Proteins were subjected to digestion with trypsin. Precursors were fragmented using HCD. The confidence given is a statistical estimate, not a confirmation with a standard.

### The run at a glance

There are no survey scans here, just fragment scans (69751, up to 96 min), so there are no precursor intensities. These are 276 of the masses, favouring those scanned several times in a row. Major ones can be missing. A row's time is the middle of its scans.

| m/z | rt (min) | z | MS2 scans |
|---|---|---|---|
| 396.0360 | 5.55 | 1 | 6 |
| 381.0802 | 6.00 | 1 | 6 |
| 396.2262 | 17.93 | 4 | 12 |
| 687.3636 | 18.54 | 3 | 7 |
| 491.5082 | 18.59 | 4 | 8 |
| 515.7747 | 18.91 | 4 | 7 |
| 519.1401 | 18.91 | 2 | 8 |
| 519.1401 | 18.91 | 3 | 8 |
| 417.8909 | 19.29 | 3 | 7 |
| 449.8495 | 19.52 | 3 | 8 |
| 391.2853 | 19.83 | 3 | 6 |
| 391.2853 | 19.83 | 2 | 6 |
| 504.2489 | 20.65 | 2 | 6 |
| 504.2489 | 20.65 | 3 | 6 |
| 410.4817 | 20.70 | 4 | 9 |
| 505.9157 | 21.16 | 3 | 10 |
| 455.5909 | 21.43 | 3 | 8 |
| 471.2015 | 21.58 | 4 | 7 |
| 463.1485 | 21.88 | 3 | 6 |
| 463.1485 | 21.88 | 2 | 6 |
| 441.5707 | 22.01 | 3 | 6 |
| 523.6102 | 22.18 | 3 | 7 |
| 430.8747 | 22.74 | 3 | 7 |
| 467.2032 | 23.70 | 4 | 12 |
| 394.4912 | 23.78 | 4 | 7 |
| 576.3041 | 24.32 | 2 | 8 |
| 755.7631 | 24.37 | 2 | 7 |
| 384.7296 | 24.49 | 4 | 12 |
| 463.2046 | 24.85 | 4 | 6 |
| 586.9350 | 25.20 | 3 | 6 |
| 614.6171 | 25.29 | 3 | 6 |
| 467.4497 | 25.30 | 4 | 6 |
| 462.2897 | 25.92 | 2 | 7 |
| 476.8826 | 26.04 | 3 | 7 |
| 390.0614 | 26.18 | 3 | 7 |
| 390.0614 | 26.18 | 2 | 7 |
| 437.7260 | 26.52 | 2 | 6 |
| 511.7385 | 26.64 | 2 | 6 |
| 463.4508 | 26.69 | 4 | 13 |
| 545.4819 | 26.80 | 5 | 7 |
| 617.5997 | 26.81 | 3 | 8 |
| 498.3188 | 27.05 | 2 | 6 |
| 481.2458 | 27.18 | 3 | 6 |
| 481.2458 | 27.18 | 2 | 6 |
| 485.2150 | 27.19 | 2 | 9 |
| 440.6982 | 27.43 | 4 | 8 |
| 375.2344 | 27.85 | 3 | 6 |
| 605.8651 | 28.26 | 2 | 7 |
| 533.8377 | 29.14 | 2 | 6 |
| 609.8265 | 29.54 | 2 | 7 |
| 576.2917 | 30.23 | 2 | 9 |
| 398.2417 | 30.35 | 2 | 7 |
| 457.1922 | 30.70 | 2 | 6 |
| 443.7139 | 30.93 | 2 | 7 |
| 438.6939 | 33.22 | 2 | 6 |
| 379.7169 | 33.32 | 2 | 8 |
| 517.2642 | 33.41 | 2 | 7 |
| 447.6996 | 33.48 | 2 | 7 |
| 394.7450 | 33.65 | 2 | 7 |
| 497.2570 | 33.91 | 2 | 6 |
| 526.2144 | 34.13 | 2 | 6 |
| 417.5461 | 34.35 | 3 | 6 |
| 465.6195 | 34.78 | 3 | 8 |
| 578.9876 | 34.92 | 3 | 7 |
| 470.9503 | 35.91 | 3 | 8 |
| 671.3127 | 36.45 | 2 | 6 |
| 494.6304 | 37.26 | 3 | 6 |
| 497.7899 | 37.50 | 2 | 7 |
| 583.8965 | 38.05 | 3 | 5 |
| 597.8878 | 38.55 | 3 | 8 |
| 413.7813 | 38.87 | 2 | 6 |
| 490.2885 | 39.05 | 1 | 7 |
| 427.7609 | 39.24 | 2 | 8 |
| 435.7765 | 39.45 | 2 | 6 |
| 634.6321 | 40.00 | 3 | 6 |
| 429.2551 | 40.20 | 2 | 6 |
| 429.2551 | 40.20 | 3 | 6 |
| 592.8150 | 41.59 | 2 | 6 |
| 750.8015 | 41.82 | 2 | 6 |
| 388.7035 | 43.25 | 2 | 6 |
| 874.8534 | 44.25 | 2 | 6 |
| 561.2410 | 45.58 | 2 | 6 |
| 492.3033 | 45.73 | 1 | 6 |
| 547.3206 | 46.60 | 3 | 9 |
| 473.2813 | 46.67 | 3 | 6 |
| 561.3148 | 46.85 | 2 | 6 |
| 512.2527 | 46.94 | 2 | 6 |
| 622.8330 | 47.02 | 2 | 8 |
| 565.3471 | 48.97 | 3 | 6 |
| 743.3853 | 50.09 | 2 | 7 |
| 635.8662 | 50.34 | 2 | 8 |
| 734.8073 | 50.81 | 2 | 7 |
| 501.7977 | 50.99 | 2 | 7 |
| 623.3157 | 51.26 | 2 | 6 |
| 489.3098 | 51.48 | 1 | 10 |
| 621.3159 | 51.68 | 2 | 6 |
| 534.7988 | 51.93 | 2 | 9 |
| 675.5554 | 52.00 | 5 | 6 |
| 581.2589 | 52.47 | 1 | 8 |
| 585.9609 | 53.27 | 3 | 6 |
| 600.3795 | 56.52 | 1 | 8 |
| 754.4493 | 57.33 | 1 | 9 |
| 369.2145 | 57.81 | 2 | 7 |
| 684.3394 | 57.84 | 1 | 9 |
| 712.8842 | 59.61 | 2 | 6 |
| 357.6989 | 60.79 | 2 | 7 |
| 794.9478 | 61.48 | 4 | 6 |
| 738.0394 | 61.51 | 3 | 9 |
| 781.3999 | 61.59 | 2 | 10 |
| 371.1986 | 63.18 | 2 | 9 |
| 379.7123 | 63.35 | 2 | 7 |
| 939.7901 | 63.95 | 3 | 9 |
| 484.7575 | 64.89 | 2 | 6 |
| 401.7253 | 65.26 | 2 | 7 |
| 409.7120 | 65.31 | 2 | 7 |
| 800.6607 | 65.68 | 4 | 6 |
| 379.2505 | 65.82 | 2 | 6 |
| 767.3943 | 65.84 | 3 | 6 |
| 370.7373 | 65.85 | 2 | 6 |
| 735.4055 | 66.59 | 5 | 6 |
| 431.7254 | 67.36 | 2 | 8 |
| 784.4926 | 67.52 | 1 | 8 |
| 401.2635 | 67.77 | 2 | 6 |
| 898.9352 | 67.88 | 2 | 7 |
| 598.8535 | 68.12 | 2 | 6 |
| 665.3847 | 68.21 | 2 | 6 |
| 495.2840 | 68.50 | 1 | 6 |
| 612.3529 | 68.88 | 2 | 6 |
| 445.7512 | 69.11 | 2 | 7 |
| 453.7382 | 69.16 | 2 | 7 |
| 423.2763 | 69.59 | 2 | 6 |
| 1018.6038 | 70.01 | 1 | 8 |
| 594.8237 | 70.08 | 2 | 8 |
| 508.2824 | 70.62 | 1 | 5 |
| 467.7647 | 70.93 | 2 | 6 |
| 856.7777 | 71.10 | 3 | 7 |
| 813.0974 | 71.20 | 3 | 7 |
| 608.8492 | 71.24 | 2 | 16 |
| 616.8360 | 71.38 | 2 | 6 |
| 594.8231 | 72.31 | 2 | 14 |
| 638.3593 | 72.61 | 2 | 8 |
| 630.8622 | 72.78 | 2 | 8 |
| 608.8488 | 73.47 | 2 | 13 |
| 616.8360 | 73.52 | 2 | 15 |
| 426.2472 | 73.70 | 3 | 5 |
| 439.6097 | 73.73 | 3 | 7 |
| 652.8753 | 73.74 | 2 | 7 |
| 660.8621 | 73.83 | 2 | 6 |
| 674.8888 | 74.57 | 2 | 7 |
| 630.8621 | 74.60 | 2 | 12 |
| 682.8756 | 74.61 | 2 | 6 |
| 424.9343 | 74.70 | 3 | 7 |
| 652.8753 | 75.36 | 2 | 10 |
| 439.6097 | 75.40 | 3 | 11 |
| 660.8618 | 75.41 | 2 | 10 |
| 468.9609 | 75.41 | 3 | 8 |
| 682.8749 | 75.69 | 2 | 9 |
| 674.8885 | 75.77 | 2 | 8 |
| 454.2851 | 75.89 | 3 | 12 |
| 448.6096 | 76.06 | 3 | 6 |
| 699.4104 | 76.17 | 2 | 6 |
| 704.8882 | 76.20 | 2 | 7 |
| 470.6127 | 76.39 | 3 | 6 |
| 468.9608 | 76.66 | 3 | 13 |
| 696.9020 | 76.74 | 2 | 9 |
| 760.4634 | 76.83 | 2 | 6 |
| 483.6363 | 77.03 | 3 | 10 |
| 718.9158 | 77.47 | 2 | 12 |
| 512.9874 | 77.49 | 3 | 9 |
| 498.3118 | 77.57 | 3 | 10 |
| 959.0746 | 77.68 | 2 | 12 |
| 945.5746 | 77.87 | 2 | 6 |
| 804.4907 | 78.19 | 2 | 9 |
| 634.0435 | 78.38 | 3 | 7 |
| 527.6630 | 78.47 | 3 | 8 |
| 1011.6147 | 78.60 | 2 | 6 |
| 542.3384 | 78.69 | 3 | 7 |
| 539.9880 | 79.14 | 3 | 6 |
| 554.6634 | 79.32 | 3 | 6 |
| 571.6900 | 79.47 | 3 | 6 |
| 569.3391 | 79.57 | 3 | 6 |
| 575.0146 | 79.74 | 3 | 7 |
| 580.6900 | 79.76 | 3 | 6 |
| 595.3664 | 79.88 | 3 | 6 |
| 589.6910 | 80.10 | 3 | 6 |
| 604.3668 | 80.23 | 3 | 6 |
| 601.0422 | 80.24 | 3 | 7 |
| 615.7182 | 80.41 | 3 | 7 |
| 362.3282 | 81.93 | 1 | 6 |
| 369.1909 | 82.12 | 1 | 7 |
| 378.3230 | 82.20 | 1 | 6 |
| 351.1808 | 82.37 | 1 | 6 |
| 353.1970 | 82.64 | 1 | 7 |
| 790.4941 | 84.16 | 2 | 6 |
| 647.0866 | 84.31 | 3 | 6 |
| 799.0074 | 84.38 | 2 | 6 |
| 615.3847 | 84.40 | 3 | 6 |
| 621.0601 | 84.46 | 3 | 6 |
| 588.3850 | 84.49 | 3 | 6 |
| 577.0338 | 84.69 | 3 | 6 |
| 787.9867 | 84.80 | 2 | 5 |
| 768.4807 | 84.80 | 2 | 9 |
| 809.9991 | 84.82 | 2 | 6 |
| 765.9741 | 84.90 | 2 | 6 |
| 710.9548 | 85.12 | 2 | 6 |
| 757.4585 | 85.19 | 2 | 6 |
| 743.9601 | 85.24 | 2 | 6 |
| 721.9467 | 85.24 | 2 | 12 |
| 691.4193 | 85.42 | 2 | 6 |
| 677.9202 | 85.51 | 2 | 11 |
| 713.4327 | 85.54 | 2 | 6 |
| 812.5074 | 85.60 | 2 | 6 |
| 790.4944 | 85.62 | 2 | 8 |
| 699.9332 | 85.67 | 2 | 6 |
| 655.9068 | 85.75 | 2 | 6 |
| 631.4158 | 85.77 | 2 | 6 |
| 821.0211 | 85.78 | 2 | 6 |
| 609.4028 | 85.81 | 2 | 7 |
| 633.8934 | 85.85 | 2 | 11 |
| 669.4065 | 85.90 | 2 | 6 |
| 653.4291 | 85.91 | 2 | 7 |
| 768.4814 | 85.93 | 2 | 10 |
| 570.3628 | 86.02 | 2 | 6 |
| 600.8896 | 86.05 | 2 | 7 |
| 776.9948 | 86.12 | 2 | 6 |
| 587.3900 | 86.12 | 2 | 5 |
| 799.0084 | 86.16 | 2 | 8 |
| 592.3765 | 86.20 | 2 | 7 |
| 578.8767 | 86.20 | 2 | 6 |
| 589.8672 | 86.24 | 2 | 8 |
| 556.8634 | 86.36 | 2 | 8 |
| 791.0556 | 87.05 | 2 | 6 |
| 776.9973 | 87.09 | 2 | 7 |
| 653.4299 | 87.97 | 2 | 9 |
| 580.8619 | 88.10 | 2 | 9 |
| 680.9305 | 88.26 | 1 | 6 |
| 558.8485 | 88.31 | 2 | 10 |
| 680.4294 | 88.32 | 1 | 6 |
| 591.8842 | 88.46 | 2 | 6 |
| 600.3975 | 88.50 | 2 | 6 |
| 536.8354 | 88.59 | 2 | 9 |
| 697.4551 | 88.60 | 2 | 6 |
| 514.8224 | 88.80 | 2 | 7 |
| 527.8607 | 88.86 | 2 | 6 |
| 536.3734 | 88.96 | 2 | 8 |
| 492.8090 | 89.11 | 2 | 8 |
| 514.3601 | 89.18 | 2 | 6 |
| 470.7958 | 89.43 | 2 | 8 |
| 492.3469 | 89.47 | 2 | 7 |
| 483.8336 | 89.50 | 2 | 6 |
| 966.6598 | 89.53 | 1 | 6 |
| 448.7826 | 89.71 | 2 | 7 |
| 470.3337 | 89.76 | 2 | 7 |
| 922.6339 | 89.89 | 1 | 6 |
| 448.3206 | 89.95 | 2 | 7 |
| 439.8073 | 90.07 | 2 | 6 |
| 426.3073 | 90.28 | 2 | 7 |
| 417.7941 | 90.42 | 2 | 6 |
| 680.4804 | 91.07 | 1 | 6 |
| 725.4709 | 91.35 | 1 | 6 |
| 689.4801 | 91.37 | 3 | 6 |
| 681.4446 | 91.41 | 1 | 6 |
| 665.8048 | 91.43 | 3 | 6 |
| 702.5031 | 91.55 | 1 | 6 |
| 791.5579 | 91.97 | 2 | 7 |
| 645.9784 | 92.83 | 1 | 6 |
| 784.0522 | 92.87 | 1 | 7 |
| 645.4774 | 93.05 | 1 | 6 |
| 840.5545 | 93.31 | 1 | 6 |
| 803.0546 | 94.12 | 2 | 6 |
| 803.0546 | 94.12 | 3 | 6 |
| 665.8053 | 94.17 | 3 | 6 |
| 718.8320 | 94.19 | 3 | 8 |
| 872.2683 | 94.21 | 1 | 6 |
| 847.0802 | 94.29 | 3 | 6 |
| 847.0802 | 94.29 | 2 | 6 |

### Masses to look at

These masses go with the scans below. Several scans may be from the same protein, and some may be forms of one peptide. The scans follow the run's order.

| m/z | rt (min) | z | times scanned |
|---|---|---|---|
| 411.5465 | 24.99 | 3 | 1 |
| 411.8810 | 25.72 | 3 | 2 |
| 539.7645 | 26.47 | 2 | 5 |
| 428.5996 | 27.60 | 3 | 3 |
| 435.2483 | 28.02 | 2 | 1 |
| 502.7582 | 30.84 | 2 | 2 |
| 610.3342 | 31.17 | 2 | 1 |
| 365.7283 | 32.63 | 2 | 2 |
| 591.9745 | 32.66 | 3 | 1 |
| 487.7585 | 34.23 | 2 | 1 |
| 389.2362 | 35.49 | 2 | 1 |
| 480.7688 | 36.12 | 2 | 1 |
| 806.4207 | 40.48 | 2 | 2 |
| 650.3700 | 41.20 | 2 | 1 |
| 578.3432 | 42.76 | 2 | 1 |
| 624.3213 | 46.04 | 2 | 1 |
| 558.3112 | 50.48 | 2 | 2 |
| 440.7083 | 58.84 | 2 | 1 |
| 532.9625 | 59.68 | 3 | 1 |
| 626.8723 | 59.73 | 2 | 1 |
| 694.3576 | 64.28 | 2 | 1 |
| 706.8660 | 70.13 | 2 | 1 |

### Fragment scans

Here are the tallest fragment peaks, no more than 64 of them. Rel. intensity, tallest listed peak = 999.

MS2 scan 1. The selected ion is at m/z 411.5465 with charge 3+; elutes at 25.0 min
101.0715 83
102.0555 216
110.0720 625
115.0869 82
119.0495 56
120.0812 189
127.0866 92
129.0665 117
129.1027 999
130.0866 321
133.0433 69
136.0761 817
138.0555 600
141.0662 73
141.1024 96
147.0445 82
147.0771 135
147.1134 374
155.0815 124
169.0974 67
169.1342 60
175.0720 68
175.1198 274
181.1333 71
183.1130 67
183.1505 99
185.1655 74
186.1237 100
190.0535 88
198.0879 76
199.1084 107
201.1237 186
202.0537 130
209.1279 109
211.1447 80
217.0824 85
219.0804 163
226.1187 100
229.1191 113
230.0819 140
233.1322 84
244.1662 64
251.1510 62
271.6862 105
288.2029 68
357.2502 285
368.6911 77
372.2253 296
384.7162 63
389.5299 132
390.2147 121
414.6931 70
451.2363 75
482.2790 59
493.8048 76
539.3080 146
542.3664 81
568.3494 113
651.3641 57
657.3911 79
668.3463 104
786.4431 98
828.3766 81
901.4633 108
Best candidate: AM[+15.9949]LDEN[+0.9840]GKPIK (firm)
Fragment ions: {"102.0555": "imm(E)", "129.1027": "y(1)-H2O", "130.0866": "y(1)-NH3", "147.1134": "y(1)", "155.0815": "b(2)-CH4SO", "219.0804": "b(2)", "271.6862": "y(5)++", "357.2502": "y(3)", "384.7162": "y(7)-H2O++", "390.2147": "p-CH4SO+++", "451.2363": "y(8)++", "542.3664": "y(5)", "657.3911": "y(6)", "786.4431": "y(7)", "901.4633": "y(8)"}

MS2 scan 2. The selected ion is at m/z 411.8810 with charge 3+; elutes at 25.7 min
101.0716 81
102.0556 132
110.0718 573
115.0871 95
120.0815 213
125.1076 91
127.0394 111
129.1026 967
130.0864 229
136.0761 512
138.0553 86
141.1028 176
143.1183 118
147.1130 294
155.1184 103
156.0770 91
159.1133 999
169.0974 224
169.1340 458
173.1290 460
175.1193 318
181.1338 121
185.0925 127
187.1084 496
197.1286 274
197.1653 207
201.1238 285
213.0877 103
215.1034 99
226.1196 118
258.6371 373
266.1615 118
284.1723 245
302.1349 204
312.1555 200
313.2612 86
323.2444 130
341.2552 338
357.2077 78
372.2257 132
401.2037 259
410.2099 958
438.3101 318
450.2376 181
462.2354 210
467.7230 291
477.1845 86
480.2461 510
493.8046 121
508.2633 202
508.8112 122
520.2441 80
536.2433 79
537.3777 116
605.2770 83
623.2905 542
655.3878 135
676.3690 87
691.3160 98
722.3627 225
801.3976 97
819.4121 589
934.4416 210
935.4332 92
Best candidate: LSVDPVDSHHK (firm)
Fragment ions: {"110.0718": "imm(H)", "129.1026": "y(1)-H2O", "130.0864": "y(1)-NH3", "147.1130": "y(1)", "173.1290": "a(2)", "201.1238": "b(2)", "266.1615": "y(2)-H2O", "284.1723": "y(2)", "302.1349": "int SVD", "312.1555": "int VDP", "401.2037": "y(7)-H2O++", "410.2099": "y(7)++", "467.7230": "y(8)++", "477.1845": "int DSHH", "508.2633": "y(4)", "536.2433": "int PVDSH", "605.2770": "y(5)-H2O", "623.2905": "y(5)", "722.3627": "y(6)", "801.3976": "y(7)-H2O", "819.4121": "y(7)", "934.4416": "y(8)"}

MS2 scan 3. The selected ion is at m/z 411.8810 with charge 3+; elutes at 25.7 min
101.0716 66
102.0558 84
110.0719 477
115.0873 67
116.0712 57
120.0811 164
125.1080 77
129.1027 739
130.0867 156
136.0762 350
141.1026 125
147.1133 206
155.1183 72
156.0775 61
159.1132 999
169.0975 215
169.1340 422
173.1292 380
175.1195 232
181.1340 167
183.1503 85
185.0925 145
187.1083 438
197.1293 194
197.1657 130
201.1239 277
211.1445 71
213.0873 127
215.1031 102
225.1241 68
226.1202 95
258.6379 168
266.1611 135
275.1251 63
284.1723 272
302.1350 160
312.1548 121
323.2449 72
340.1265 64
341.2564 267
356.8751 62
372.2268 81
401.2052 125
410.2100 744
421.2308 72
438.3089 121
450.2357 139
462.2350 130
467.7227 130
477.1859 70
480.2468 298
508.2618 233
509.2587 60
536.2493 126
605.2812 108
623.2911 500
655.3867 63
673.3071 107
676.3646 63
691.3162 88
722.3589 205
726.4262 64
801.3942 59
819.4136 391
The same precursor as scan 2 and at about the same time. The peaks in common include scan 2's y(1), y(2), y(4), y(5), y(6), y(7), y(7)++ and y(8)++.
Best candidate: LSVDPVDSHHK (firm)
Fragment ions: {"110.0719": "imm(H)", "129.1027": "y(1)-H2O", "130.0867": "y(1)-NH3", "147.1133": "y(1)", "173.1292": "a(2)", "201.1239": "b(2)", "266.1611": "y(2)-H2O", "284.1723": "y(2)", "302.1350": "int SVD", "312.1548": "int VDP", "340.1265": "int DSH", "401.2052": "y(7)-H2O++", "410.2100": "y(7)++", "421.2308": "y(3)", "467.7227": "y(8)++", "477.1859": "int DSHH", "508.2618": "y(4)", "536.2493": "int PVDSH", "605.2812": "y(5)-H2O", "623.2911": "y(5)", "673.3071": "int PVDSHH", "722.3589": "y(6)", "801.3942": "y(7)-H2O", "819.4136": "y(7)"}

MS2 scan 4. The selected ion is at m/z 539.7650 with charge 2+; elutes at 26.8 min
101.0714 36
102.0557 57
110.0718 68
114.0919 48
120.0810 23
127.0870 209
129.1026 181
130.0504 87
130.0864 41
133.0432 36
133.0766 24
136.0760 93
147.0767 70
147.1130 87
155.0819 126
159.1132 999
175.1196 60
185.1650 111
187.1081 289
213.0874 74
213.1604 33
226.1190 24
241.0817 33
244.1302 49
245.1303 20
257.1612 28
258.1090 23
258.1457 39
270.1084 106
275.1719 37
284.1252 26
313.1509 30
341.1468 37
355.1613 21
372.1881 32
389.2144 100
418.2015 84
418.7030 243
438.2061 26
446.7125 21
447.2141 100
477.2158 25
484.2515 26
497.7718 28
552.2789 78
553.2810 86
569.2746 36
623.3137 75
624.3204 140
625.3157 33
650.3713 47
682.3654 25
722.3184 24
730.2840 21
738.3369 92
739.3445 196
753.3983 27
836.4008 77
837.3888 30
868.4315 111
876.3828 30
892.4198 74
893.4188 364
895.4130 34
Best candidate: SVGPDAYNQK (firm)
Fragment ions: {"101.0714": "imm(Q)", "127.0870": "int GP-CO", "129.1026": "y(1)-H2O", "130.0864": "y(1)-NH3", "136.0760": "imm(Y)", "147.1130": "y(1)", "155.0819": "int GP", "159.1132": "a(2)", "187.1081": "b(2)", "213.0874": "int PD", "226.1190": "b(3)-H2O", "244.1302": "b(3)", "257.1612": "y(2)-H2O", "258.1457": "y(2)-NH3", "270.1084": "int GPD", "275.1719": "y(2)", "284.1252": "int PDA", "341.1468": "int GPDA", "372.1881": "y(3)-NH3", "389.2144": "y(3)", "418.2015": "y(7)++", "446.7125": "y(8)++", "552.2789": "y(4)", "623.3137": "y(5)", "738.3369": "y(6)", "892.4198": "y(8)"}

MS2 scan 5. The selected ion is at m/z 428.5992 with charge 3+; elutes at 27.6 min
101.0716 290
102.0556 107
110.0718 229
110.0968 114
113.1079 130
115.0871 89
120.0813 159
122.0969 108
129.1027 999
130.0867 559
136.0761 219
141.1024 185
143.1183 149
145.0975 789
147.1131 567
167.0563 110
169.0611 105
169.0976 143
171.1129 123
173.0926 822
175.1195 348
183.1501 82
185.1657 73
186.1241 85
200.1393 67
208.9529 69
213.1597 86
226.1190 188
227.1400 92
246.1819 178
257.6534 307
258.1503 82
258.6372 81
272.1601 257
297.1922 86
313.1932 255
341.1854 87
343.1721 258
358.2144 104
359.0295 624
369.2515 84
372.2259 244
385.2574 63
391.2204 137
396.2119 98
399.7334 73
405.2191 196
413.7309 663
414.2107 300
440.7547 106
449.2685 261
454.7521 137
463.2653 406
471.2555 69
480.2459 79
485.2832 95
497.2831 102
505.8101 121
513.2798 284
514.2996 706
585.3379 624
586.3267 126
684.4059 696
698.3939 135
Best candidate: RADAVK[+57.0215]QVLVK (good)
Fragment ions: {"101.0716": "imm(Q)", "129.1027": "y(1)-H2O", "130.0867": "y(1)-NH3", "147.1131": "y(1)", "246.1819": "y(2)", "341.1854": "b(6)-NH3++", "343.1721": "b(3)", "405.2191": "b(7)-NH3++", "413.7309": "b(7)++", "414.2107": "b(4)", "454.7521": "b(8)-NH3++", "463.2653": "b(8)++", "471.2555": "int DAVK[+57.0215]", "485.2832": "a(5)", "513.2798": "b(5)", "698.3939": "b(6)"}

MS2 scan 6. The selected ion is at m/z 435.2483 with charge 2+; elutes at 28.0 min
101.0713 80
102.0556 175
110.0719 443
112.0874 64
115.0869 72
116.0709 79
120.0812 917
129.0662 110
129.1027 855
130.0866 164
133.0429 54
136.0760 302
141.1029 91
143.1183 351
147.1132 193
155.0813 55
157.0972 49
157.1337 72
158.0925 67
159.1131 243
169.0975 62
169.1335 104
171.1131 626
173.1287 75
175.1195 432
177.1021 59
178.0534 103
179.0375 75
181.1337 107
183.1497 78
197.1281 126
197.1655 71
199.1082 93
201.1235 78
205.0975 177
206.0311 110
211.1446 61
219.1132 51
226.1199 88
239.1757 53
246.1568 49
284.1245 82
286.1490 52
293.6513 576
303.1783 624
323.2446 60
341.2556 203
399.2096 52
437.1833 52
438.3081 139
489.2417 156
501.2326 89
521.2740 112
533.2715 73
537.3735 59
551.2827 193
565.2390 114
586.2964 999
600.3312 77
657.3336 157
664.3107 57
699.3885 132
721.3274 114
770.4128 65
Best candidate: VAIPADQR (firm)
Fragment ions: {"101.0713": "imm(Q)", "112.0874": "imm(R-NH3)", "143.1183": "a(2)", "158.0925": "y(1)-NH3", "171.1131": "b(2)", "175.1195": "y(1)", "284.1245": "int PAD", "286.1490": "y(2)-NH3", "293.6513": "y(5)++", "303.1783": "y(2)", "489.2417": "y(4)", "586.2964": "y(5)", "770.4128": "y(7)"}

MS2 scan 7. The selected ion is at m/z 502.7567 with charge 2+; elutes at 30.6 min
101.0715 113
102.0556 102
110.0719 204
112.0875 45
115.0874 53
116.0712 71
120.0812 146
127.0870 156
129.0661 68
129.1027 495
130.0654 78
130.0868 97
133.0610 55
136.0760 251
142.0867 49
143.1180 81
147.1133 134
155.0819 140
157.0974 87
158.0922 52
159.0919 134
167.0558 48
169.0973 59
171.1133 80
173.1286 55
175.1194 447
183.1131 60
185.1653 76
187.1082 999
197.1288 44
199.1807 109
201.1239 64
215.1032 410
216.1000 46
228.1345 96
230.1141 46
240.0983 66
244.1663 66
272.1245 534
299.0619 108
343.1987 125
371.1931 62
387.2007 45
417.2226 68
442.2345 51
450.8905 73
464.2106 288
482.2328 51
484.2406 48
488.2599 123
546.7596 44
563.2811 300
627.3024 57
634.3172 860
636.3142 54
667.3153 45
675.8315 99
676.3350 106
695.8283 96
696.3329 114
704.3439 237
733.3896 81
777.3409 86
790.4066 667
Best candidate: DVGVAVSSDR (firm)
Fragment ions: {"112.0875": "imm(R-NH3)", "129.1027": "int VG-CO", "143.1180": "int VA-CO", "157.0974": "int VG", "158.0922": "y(1)-NH3", "171.1133": "int VA", "175.1194": "y(1)", "187.1082": "a(2)", "215.1032": "b(2)", "228.1345": "int GVA", "272.1245": "b(3)", "343.1987": "a(4)", "371.1931": "b(4)", "442.2345": "b(5)", "464.2106": "y(4)", "563.2811": "y(5)", "634.3172": "y(6)", "733.3896": "y(7)", "790.4066": "y(8)"}

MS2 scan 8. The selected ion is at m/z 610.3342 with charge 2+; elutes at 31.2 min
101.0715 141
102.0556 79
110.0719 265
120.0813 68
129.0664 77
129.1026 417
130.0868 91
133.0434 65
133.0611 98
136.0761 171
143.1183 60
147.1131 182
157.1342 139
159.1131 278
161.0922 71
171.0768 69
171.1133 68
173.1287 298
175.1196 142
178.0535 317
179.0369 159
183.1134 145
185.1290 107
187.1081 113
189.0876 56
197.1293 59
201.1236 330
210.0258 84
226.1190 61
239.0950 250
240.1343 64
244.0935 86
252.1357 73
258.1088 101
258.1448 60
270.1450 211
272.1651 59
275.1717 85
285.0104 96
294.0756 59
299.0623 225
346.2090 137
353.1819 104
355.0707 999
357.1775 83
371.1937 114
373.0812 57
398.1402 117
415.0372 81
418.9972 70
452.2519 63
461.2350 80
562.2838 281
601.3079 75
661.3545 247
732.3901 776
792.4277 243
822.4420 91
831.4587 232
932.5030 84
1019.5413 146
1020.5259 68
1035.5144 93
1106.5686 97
Best candidate: LSSTVAVTDAQK (firm)
Fragment ions: {"101.0715": "imm(Q)", "129.1026": "y(1)-H2O", "130.0868": "y(1)-NH3", "147.1131": "y(1)", "173.1287": "a(2)", "183.1134": "b(2)-H2O", "201.1236": "b(2)", "258.1448": "y(2)-NH3", "270.1450": "b(3)-H2O", "275.1717": "y(2)", "346.2090": "y(3)", "371.1937": "b(4)-H2O", "461.2350": "y(4)", "562.2838": "y(5)", "661.3545": "y(6)", "732.3901": "y(7)", "831.4587": "y(8)", "932.5030": "y(9)", "1019.5413": "y(10)", "1106.5686": "y(11)"}

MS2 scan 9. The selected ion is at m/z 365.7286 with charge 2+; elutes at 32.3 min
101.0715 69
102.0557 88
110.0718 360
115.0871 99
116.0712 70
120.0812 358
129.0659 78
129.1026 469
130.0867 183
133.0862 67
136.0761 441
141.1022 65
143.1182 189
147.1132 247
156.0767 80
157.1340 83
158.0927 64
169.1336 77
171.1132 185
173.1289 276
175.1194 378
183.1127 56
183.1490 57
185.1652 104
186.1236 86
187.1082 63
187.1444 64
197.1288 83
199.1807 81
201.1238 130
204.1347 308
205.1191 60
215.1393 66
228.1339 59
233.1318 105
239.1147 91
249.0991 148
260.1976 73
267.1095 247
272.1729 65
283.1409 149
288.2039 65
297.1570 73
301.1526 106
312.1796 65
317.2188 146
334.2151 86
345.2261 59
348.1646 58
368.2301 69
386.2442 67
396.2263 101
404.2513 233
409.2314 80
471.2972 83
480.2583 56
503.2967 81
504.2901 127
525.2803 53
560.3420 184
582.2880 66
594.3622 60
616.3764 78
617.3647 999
Best candidate: IGGVSIGK (firm)
Fragment ions: {"129.1026": "y(1)-H2O", "130.0867": "y(1)-NH3", "143.1182": "a(2)", "147.1132": "y(1)", "171.1132": "b(2)", "186.1236": "y(2)-H2O", "187.1082": "y(2)-NH3", "204.1347": "y(2)", "228.1339": "b(3)", "301.1526": "int GGVS", "317.2188": "y(3)", "386.2442": "y(4)-H2O", "396.2263": "b(5)-H2O", "404.2513": "y(4)", "560.3420": "y(6)", "617.3647": "y(7)"}

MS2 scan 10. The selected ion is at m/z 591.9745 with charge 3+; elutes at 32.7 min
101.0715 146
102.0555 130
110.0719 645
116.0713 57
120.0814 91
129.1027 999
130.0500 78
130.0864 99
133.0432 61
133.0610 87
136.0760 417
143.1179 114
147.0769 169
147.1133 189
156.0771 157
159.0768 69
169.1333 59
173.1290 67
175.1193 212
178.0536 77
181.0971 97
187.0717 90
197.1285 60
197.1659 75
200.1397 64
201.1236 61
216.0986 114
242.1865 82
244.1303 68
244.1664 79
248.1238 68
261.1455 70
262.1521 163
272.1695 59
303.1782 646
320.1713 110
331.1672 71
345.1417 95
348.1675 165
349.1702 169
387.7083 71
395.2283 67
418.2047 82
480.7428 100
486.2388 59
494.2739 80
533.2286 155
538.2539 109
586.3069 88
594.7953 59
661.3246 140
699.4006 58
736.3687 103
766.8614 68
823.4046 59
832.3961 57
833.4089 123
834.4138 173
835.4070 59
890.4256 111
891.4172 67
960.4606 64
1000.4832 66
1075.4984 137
Best candidate: KLSQELN[+0.9840]GELKDDQR (firm)
Fragment ions: {"101.0715": "imm(Q)", "102.0555": "imm(E)", "175.1193": "y(1)", "242.1865": "b(2)", "303.1782": "y(2)", "331.1672": "y(5)++", "345.1417": "int SQE", "387.7083": "y(6)++", "418.2047": "y(3)", "480.7428": "y(8)++", "533.2286": "y(4)", "538.2539": "y(9)++", "594.7953": "y(10)++", "661.3246": "y(5)", "699.4006": "b(6)", "736.3687": "b(13)++", "766.8614": "y(13)++", "823.4046": "y(14)++", "960.4606": "y(8)", "1000.4832": "b(9)", "1075.4984": "y(9)"}

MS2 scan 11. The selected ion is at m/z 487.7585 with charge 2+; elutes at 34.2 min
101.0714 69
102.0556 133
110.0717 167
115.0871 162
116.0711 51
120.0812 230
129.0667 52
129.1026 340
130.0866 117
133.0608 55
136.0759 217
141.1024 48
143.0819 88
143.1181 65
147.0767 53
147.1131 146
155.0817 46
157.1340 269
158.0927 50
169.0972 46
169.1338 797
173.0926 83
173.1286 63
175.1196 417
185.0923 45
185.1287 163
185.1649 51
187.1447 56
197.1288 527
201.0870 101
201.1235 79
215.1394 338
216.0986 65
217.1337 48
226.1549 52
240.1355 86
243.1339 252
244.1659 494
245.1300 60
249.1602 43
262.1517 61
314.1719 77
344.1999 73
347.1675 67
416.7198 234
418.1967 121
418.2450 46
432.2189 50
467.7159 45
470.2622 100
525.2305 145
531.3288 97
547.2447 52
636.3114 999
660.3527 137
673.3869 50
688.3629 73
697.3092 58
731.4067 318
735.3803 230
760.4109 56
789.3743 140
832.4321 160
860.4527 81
Best candidate: AAPVFAAGDR (firm)
Fragment ions: {"115.0871": "a(2)", "120.0812": "imm(F)", "143.0819": "b(2)", "158.0927": "y(1)-NH3", "175.1196": "y(1)", "240.1355": "b(3)", "344.1999": "int PVF", "347.1675": "y(3)", "416.7198": "y(8)++", "636.3114": "y(6)", "735.3803": "y(7)", "832.4321": "y(8)"}

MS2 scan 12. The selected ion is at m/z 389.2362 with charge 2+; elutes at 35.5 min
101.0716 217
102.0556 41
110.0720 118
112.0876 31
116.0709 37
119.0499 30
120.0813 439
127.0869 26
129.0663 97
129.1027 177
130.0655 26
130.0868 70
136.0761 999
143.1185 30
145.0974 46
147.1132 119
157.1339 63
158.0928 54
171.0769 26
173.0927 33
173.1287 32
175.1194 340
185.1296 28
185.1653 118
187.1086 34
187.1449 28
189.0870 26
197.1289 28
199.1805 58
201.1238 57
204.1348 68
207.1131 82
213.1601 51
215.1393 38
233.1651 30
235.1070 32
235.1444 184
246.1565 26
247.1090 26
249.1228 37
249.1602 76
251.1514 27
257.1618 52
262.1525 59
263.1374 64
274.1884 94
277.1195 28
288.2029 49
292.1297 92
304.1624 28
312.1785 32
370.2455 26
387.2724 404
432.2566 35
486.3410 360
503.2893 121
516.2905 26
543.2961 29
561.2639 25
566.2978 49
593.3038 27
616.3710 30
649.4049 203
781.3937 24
Best candidate: GAYVIVR (firm)
Fragment ions: {"101.0716": "a(2)", "112.0876": "imm(R-NH3)", "129.0663": "b(2)", "136.0761": "imm(Y)", "158.0928": "y(1)-NH3", "175.1194": "y(1)", "185.1653": "int VI-CO", "207.1131": "int AY-CO", "213.1601": "int VI", "235.1070": "int AY", "235.1444": "int YV-CO", "257.1618": "y(2)-NH3", "263.1374": "int YV", "274.1884": "y(2)", "292.1297": "b(3)", "370.2455": "y(3)-NH3", "387.2724": "y(3)", "486.3410": "y(4)", "649.4049": "y(5)"}

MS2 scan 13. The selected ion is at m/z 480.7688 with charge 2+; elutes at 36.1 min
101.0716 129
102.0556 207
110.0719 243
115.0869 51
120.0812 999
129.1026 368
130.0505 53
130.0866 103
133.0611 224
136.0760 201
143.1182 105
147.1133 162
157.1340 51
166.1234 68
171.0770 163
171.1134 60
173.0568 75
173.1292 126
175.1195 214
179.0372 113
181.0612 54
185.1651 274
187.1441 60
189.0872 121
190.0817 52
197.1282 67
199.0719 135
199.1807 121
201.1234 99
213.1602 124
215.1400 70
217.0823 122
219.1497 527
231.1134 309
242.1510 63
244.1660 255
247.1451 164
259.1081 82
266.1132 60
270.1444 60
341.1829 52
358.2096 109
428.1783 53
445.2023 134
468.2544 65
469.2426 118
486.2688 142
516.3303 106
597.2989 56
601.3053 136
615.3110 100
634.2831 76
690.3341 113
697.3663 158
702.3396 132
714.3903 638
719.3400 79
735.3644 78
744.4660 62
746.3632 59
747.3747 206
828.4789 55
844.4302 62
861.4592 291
Best candidate: VFLRPGTGN (firm)
Fragment ions: {"120.0812": "imm(F)", "133.0611": "y(1)", "173.0568": "y(2)-NH3", "190.0817": "y(2)", "219.1497": "a(2)", "247.1451": "b(2)", "428.1783": "y(5)-NH3", "445.2023": "y(5)", "516.3303": "b(4)", "601.3053": "y(6)", "697.3663": "y(7)-NH3", "714.3903": "y(7)", "828.4789": "b(8)", "844.4302": "y(8)-NH3", "861.4592": "y(8)"}

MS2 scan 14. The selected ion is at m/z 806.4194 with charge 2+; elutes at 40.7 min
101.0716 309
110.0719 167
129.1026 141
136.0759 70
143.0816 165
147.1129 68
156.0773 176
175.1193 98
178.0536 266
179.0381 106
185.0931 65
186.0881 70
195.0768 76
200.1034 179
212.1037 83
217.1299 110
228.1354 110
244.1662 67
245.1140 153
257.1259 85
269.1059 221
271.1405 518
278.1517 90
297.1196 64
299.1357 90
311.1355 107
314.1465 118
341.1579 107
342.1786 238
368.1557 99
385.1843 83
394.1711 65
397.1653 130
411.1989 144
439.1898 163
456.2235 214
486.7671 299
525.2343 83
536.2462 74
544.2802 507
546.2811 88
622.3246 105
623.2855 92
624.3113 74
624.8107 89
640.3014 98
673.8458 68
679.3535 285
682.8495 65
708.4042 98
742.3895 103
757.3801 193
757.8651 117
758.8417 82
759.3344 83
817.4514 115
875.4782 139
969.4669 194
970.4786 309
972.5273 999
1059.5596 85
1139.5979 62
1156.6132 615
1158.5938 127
Best candidate: AAQANPSPPVGPALGQH (firm)
Fragment ions: {"101.0716": "imm(Q)", "110.0719": "imm(H)", "143.0816": "b(2)", "156.0773": "y(1)", "185.0931": "int PS", "186.0881": "int AN", "200.1034": "int AQ", "212.1037": "int NP", "271.1405": "b(3)", "299.1357": "int NPS", "314.1465": "int QAN", "341.1579": "y(3)", "342.1786": "b(4)", "385.1843": "int AQAN", "411.1989": "int QANP", "439.1898": "b(5)-NH3", "456.2235": "b(5)", "486.7671": "y(10)++", "536.2462": "b(6)-NH3", "623.2855": "b(7)-NH3", "640.3014": "b(7)", "679.3535": "y(7)", "875.4782": "y(9)", "972.5273": "y(10)", "1059.5596": "y(11)", "1156.6132": "y(12)", "1158.5938": "b(13)"}

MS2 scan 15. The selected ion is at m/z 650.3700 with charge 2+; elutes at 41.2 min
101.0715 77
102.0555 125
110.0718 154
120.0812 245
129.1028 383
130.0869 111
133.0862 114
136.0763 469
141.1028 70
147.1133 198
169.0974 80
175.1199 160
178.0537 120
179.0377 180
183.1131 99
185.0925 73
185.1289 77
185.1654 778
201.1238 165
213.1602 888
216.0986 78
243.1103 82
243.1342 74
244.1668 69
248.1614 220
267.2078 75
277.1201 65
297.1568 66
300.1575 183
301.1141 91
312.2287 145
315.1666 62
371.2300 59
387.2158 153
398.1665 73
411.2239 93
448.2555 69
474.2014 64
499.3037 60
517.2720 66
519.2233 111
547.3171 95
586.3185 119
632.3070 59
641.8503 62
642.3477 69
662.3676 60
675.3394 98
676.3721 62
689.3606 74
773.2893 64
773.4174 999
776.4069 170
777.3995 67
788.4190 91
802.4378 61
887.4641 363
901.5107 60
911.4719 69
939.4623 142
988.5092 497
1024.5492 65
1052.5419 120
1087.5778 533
Best candidate: IVVTNPEVSSVR (firm)
Fragment ions: {"102.0555": "imm(E)", "175.1199": "y(1)", "183.1131": "int VT-H2O", "185.1654": "a(2)", "201.1238": "int VT", "213.1602": "b(2)", "216.0986": "int TN", "297.1568": "int VTN-H2O", "312.2287": "b(3)", "315.1666": "int VTN", "387.2158": "y(7)++", "448.2555": "y(4)", "547.3171": "y(5)", "641.8503": "p-NH3++", "642.3477": "p-NH3++ M+1", "676.3721": "y(6)", "773.4174": "y(7)", "887.4641": "y(8)", "988.5092": "y(9)", "1087.5778": "y(10)"}

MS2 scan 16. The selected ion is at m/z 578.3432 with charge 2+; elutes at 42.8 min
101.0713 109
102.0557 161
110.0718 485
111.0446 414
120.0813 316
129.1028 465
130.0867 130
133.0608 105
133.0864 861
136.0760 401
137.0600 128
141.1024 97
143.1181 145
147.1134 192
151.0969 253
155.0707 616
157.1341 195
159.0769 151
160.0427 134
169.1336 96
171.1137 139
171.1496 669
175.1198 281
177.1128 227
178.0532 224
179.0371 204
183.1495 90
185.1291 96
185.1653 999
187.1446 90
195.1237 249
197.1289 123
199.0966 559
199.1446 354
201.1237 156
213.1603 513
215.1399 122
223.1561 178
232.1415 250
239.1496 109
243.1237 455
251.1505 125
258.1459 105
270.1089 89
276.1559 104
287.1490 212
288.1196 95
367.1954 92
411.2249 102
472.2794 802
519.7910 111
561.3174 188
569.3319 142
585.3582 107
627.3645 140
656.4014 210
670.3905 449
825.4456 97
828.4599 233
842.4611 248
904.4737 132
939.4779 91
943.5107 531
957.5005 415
Best candidate: VLTGEALPVEK (good)
Fragment ions: {"102.0557": "imm(E)", "129.1028": "y(1)-H2O", "130.0867": "y(1)-NH3", "147.1134": "y(1)", "185.1653": "a(2)", "213.1603": "b(2)", "258.1459": "y(2)-H2O", "270.1089": "int TGE-H2O", "276.1559": "y(2)", "288.1196": "int TGE", "411.2249": "int EALP", "472.2794": "y(4)", "519.7910": "y(10)-H2O++", "569.3319": "p-H2O++", "585.3582": "y(5)", "656.4014": "y(6)", "825.4456": "y(8)-NH3", "842.4611": "y(8)", "943.5107": "y(9)"}

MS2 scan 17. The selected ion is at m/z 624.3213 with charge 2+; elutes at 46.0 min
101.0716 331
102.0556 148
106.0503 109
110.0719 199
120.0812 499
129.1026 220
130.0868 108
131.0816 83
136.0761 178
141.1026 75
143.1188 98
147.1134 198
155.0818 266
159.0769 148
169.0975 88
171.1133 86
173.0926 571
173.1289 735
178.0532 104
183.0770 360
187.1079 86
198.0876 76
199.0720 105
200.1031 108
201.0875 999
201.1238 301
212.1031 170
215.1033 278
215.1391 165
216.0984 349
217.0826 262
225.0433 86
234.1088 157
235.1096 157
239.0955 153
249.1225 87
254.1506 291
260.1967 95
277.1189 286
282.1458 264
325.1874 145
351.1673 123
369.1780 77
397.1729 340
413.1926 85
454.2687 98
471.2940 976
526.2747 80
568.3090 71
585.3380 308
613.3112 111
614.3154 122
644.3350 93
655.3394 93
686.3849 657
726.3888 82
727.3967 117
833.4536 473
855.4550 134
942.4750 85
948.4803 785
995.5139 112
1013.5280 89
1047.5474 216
Best candidate: EAVDFTNPNLK (firm)
Fragment ions: {"102.0556": "a(1)", "120.0812": "imm(F)", "129.1026": "y(1)-H2O", "130.0868": "y(1)-NH3", "143.1188": "int AV-CO", "147.1134": "y(1)", "171.1133": "int AV", "173.0926": "a(2)", "183.0770": "b(2)-H2O", "187.1079": "int VD-CO", "198.0876": "int TN-H2O", "201.0875": "b(2)", "212.1031": "int NP", "215.1033": "int VD", "216.0984": "int TN", "249.1225": "int FT", "260.1967": "y(2)", "282.1458": "b(3)-H2O", "325.1874": "int PNL", "397.1729": "b(4)-H2O", "454.2687": "y(4)-NH3", "471.2940": "y(4)", "568.3090": "y(5)-NH3", "585.3380": "y(5)", "686.3849": "y(6)", "833.4536": "y(7)", "948.4803": "y(8)", "1047.5474": "y(9)"}

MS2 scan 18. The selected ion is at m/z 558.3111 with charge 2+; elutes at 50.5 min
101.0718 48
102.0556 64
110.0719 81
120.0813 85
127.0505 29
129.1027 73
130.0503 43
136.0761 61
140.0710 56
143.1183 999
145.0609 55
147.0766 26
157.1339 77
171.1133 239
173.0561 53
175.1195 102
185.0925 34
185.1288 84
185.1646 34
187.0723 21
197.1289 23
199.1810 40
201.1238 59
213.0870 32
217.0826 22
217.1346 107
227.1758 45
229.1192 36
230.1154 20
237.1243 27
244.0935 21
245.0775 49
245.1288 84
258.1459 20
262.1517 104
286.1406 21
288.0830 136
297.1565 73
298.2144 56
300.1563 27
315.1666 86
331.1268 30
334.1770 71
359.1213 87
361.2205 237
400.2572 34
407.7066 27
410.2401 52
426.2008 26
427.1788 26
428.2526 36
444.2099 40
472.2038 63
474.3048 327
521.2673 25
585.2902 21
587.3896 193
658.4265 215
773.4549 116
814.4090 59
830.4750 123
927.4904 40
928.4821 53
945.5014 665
Best candidate: GLN[+0.9840]GDALIVSR (firm)
Fragment ions: {"143.1183": "a(2)", "145.0609": "int N[+0.9840]G-CO", "157.1339": "int AL-CO", "171.1133": "b(2)", "173.0561": "int N[+0.9840]G", "175.1195": "y(1)", "185.1288": "int AL", "187.0723": "int DA", "199.1810": "int LI-CO", "201.1238": "int LN[+0.9840]-CO", "227.1758": "int LI", "229.1192": "int LN[+0.9840]", "244.0935": "int GDA", "258.1459": "a(3)", "262.1517": "y(2)", "286.1406": "b(3)", "288.0830": "int N[+0.9840]GD", "298.2144": "int ALI", "300.1563": "int DAL", "359.1213": "int N[+0.9840]GDA", "361.2205": "y(3)", "474.3048": "y(4)", "587.3896": "y(5)", "658.4265": "y(6)", "773.4549": "y(7)", "830.4750": "y(8)", "927.4904": "y(9)-H2O", "928.4821": "y(9)-NH3", "945.5014": "y(9)"}

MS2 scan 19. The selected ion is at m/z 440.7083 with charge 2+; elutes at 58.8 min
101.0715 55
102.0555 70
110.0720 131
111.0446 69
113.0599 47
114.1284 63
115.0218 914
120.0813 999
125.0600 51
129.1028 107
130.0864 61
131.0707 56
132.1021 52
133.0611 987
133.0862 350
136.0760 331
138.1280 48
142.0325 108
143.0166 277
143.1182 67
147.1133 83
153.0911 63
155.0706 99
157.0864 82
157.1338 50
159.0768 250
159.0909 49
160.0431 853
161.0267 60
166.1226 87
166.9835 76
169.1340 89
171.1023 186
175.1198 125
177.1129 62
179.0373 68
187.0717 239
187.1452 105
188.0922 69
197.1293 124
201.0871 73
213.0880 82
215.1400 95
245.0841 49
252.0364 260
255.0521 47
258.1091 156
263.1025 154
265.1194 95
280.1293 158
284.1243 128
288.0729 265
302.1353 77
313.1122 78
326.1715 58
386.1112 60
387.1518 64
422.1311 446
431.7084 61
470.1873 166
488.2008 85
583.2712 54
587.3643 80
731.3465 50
Best candidate: DAAETLFN (firm)
Fragment ions: {"102.0555": "imm(E)", "120.0813": "imm(F)", "133.0611": "y(1)", "159.0768": "a(2)", "187.0717": "b(2)", "258.1091": "b(3)", "263.1025": "y(2)-NH3", "280.1293": "y(2)", "284.1243": "int AET-H2O", "302.1353": "int AET", "387.1518": "b(4)", "470.1873": "b(5)-H2O", "488.2008": "b(5)", "583.2712": "b(6)-H2O"}

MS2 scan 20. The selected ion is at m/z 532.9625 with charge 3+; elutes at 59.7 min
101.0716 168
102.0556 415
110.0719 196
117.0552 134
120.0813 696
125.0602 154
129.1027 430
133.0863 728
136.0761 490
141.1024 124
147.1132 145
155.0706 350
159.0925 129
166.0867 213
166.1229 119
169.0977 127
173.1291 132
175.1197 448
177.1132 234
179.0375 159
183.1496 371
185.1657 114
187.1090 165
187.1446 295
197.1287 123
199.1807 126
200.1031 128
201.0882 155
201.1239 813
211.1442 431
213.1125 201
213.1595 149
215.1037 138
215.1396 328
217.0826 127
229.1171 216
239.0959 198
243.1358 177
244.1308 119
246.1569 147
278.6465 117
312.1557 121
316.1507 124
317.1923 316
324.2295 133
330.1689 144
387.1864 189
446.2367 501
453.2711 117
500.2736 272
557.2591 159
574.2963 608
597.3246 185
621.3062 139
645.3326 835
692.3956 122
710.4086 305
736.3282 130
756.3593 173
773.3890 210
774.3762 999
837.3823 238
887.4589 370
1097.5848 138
Best candidate: LTDVAPLIEAQEAAR (firm)
Fragment ions: {"101.0716": "imm(Q)", "102.0556": "imm(E)", "141.1024": "int AP-CO", "169.0977": "int AP", "175.1197": "y(1)", "183.1496": "int PL-CO", "187.1090": "int DV-CO", "187.1446": "a(2)", "197.1287": "b(2)-H2O", "200.1031": "int AQ", "201.0882": "int EA", "211.1442": "int PL", "215.1037": "int DV", "215.1396": "b(2)", "217.0826": "int TD", "243.1358": "int IE", "246.1569": "y(2)", "278.6465": "y(5)-H2O++", "312.1557": "b(3)-H2O", "316.1507": "int TDV", "317.1923": "y(3)", "324.2295": "int PLI", "330.1689": "b(3)", "387.1864": "int TDVA", "446.2367": "y(4)", "453.2711": "int PLIE", "500.2736": "b(5)", "574.2963": "y(5)", "597.3246": "b(6)", "645.3326": "y(6)", "692.3956": "b(7)-H2O", "710.4086": "b(7)", "756.3593": "y(7)-H2O", "774.3762": "y(7)", "887.4589": "y(8)"}

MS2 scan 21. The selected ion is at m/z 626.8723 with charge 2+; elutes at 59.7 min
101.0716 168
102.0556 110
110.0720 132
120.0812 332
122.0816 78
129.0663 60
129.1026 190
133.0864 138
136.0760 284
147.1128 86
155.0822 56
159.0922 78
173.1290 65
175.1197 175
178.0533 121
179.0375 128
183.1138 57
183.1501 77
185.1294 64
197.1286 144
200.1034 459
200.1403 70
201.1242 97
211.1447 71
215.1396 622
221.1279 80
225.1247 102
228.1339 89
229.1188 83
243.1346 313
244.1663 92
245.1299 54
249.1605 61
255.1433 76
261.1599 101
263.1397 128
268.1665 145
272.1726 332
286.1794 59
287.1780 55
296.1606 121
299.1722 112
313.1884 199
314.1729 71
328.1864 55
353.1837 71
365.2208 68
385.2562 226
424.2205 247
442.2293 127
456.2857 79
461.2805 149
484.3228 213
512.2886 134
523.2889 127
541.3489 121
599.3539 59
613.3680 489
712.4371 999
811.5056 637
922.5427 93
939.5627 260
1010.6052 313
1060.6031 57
Best candidate: ELAQVVEVLPR (firm)
Fragment ions: {"101.0716": "imm(Q)", "102.0556": "a(1)", "175.1197": "y(1)", "183.1501": "int LP-CO", "185.1294": "int LA", "200.1034": "int AQ", "200.1403": "int QV-CO", "201.1242": "int VE-CO", "211.1447": "int LP", "215.1396": "a(2)", "225.1247": "b(2)-H2O", "228.1339": "int QV", "229.1188": "int VE", "243.1346": "b(2)", "255.1433": "y(2)-NH3", "272.1726": "y(2)", "286.1794": "a(3)", "296.1606": "b(3)-H2O", "299.1722": "int AQV", "313.1884": "int LAQ", "314.1729": "b(3)", "328.1864": "int VVE", "385.2562": "y(3)", "424.2205": "b(4)-H2O", "442.2293": "b(4)", "461.2805": "y(8)-H2O++", "484.3228": "y(4)", "523.2889": "b(5)-H2O", "613.3680": "y(5)", "712.4371": "y(6)", "811.5056": "y(7)", "922.5427": "y(8)-NH3", "939.5627": "y(8)", "1010.6052": "y(9)", "1060.6031": "b(10)-H2O"}

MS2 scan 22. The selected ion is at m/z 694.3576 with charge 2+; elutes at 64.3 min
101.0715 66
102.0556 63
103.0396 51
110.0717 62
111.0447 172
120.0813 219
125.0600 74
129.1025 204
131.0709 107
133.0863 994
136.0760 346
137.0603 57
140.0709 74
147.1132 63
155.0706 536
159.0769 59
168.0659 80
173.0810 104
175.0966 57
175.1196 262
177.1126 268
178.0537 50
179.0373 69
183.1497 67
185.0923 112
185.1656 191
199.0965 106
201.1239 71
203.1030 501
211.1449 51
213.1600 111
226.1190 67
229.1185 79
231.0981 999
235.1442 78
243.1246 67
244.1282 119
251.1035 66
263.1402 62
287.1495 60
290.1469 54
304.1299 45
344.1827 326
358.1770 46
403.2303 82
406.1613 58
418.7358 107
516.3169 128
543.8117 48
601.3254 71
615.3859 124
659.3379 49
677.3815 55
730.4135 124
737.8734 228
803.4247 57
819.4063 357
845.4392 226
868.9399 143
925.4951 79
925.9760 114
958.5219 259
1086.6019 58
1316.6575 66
Best candidate: ADDKLDDVILDR (firm)
Fragment ions: {"159.0769": "a(2)", "175.1196": "y(1)", "290.1469": "y(2)", "403.2303": "y(3)", "516.3169": "y(4)", "543.8117": "y(9)++", "601.3254": "y(10)++", "615.3859": "y(5)", "730.4135": "y(6)", "845.4392": "y(7)", "958.5219": "y(8)", "1316.6575": "y(11)"}

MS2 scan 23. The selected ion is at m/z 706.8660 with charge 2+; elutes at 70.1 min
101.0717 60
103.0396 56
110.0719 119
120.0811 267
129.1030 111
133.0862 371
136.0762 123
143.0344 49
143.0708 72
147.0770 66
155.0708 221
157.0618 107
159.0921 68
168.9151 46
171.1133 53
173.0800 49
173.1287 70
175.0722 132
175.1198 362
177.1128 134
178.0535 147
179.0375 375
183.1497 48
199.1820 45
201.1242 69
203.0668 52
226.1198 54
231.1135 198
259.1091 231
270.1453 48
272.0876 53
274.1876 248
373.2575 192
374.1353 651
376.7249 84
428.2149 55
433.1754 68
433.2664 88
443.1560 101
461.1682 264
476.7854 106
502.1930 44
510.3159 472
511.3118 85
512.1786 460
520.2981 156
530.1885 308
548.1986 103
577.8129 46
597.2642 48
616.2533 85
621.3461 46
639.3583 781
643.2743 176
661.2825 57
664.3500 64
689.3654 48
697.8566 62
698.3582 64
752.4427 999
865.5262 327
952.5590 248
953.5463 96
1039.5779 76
Best candidate: [-17.0265]-QFDSSIIEHVVR (firm)
Fragment ions: {"101.0717": "imm(Q)", "110.0719": "imm(H)", "120.0811": "imm(F)", "147.0770": "int SS-CO", "157.0618": "int SS-H2O", "173.1287": "int SI-CO", "175.0722": "int SS", "175.1198": "y(1)", "201.1242": "int SI", "203.0668": "int DS", "231.1135": "a(2)", "259.1091": "b(2)", "274.1876": "y(2)", "373.2575": "y(3)", "374.1353": "b(3)", "376.7249": "y(6)++", "433.1754": "a(4)", "433.2664": "y(7)++", "443.1560": "b(4)-H2O", "461.1682": "b(4)", "476.7854": "y(8)++", "510.3159": "y(4)", "520.2981": "y(9)++", "530.1885": "b(5)-H2O", "548.1986": "b(5)", "577.8129": "y(10)++", "621.3461": "y(5)-H2O", "639.3583": "y(5)", "643.2743": "b(6)-H2O", "661.2825": "b(6)", "697.8566": "p-H2O++", "698.3582": "p-H2O++ M+1", "752.4427": "y(6)", "865.5262": "y(7)", "952.5590": "y(8)"}

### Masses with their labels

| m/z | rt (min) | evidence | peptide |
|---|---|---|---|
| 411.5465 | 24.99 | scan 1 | AM[+15.9949]LDEN[+0.9840]GKPIK |
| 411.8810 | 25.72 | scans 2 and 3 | LSVDPVDSHHK |
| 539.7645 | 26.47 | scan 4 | SVGPDAYNQK |
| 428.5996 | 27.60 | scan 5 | RADAVK[+57.0215]QVLVK |
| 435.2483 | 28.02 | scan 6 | VAIPADQR |
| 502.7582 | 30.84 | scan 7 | DVGVAVSSDR |
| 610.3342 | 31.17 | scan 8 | LSSTVAVTDAQK |
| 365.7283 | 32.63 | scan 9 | IGGVSIGK |
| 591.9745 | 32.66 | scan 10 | KLSQELN[+0.9840]GELKDDQR |
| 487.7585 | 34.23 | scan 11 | AAPVFAAGDR |
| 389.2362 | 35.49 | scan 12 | GAYVIVR |
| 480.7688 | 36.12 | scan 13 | VFLRPGTGN |
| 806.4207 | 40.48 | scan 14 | AAQANPSPPVGPALGQH |
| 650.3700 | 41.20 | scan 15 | IVVTNPEVSSVR |
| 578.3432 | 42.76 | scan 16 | VLTGEALPVEK |
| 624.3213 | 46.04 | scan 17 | EAVDFTNPNLK |
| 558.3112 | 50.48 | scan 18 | GLN[+0.9840]GDALIVSR |
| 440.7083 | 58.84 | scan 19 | DAAETLFN |
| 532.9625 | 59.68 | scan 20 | LTDVAPLIEAQEAAR |
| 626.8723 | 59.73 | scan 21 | ELAQVVEVLPR |
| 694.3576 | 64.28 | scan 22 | ADDKLDDVILDR |
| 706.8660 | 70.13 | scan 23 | [-17.0265]-QFDSSIIEHVVR |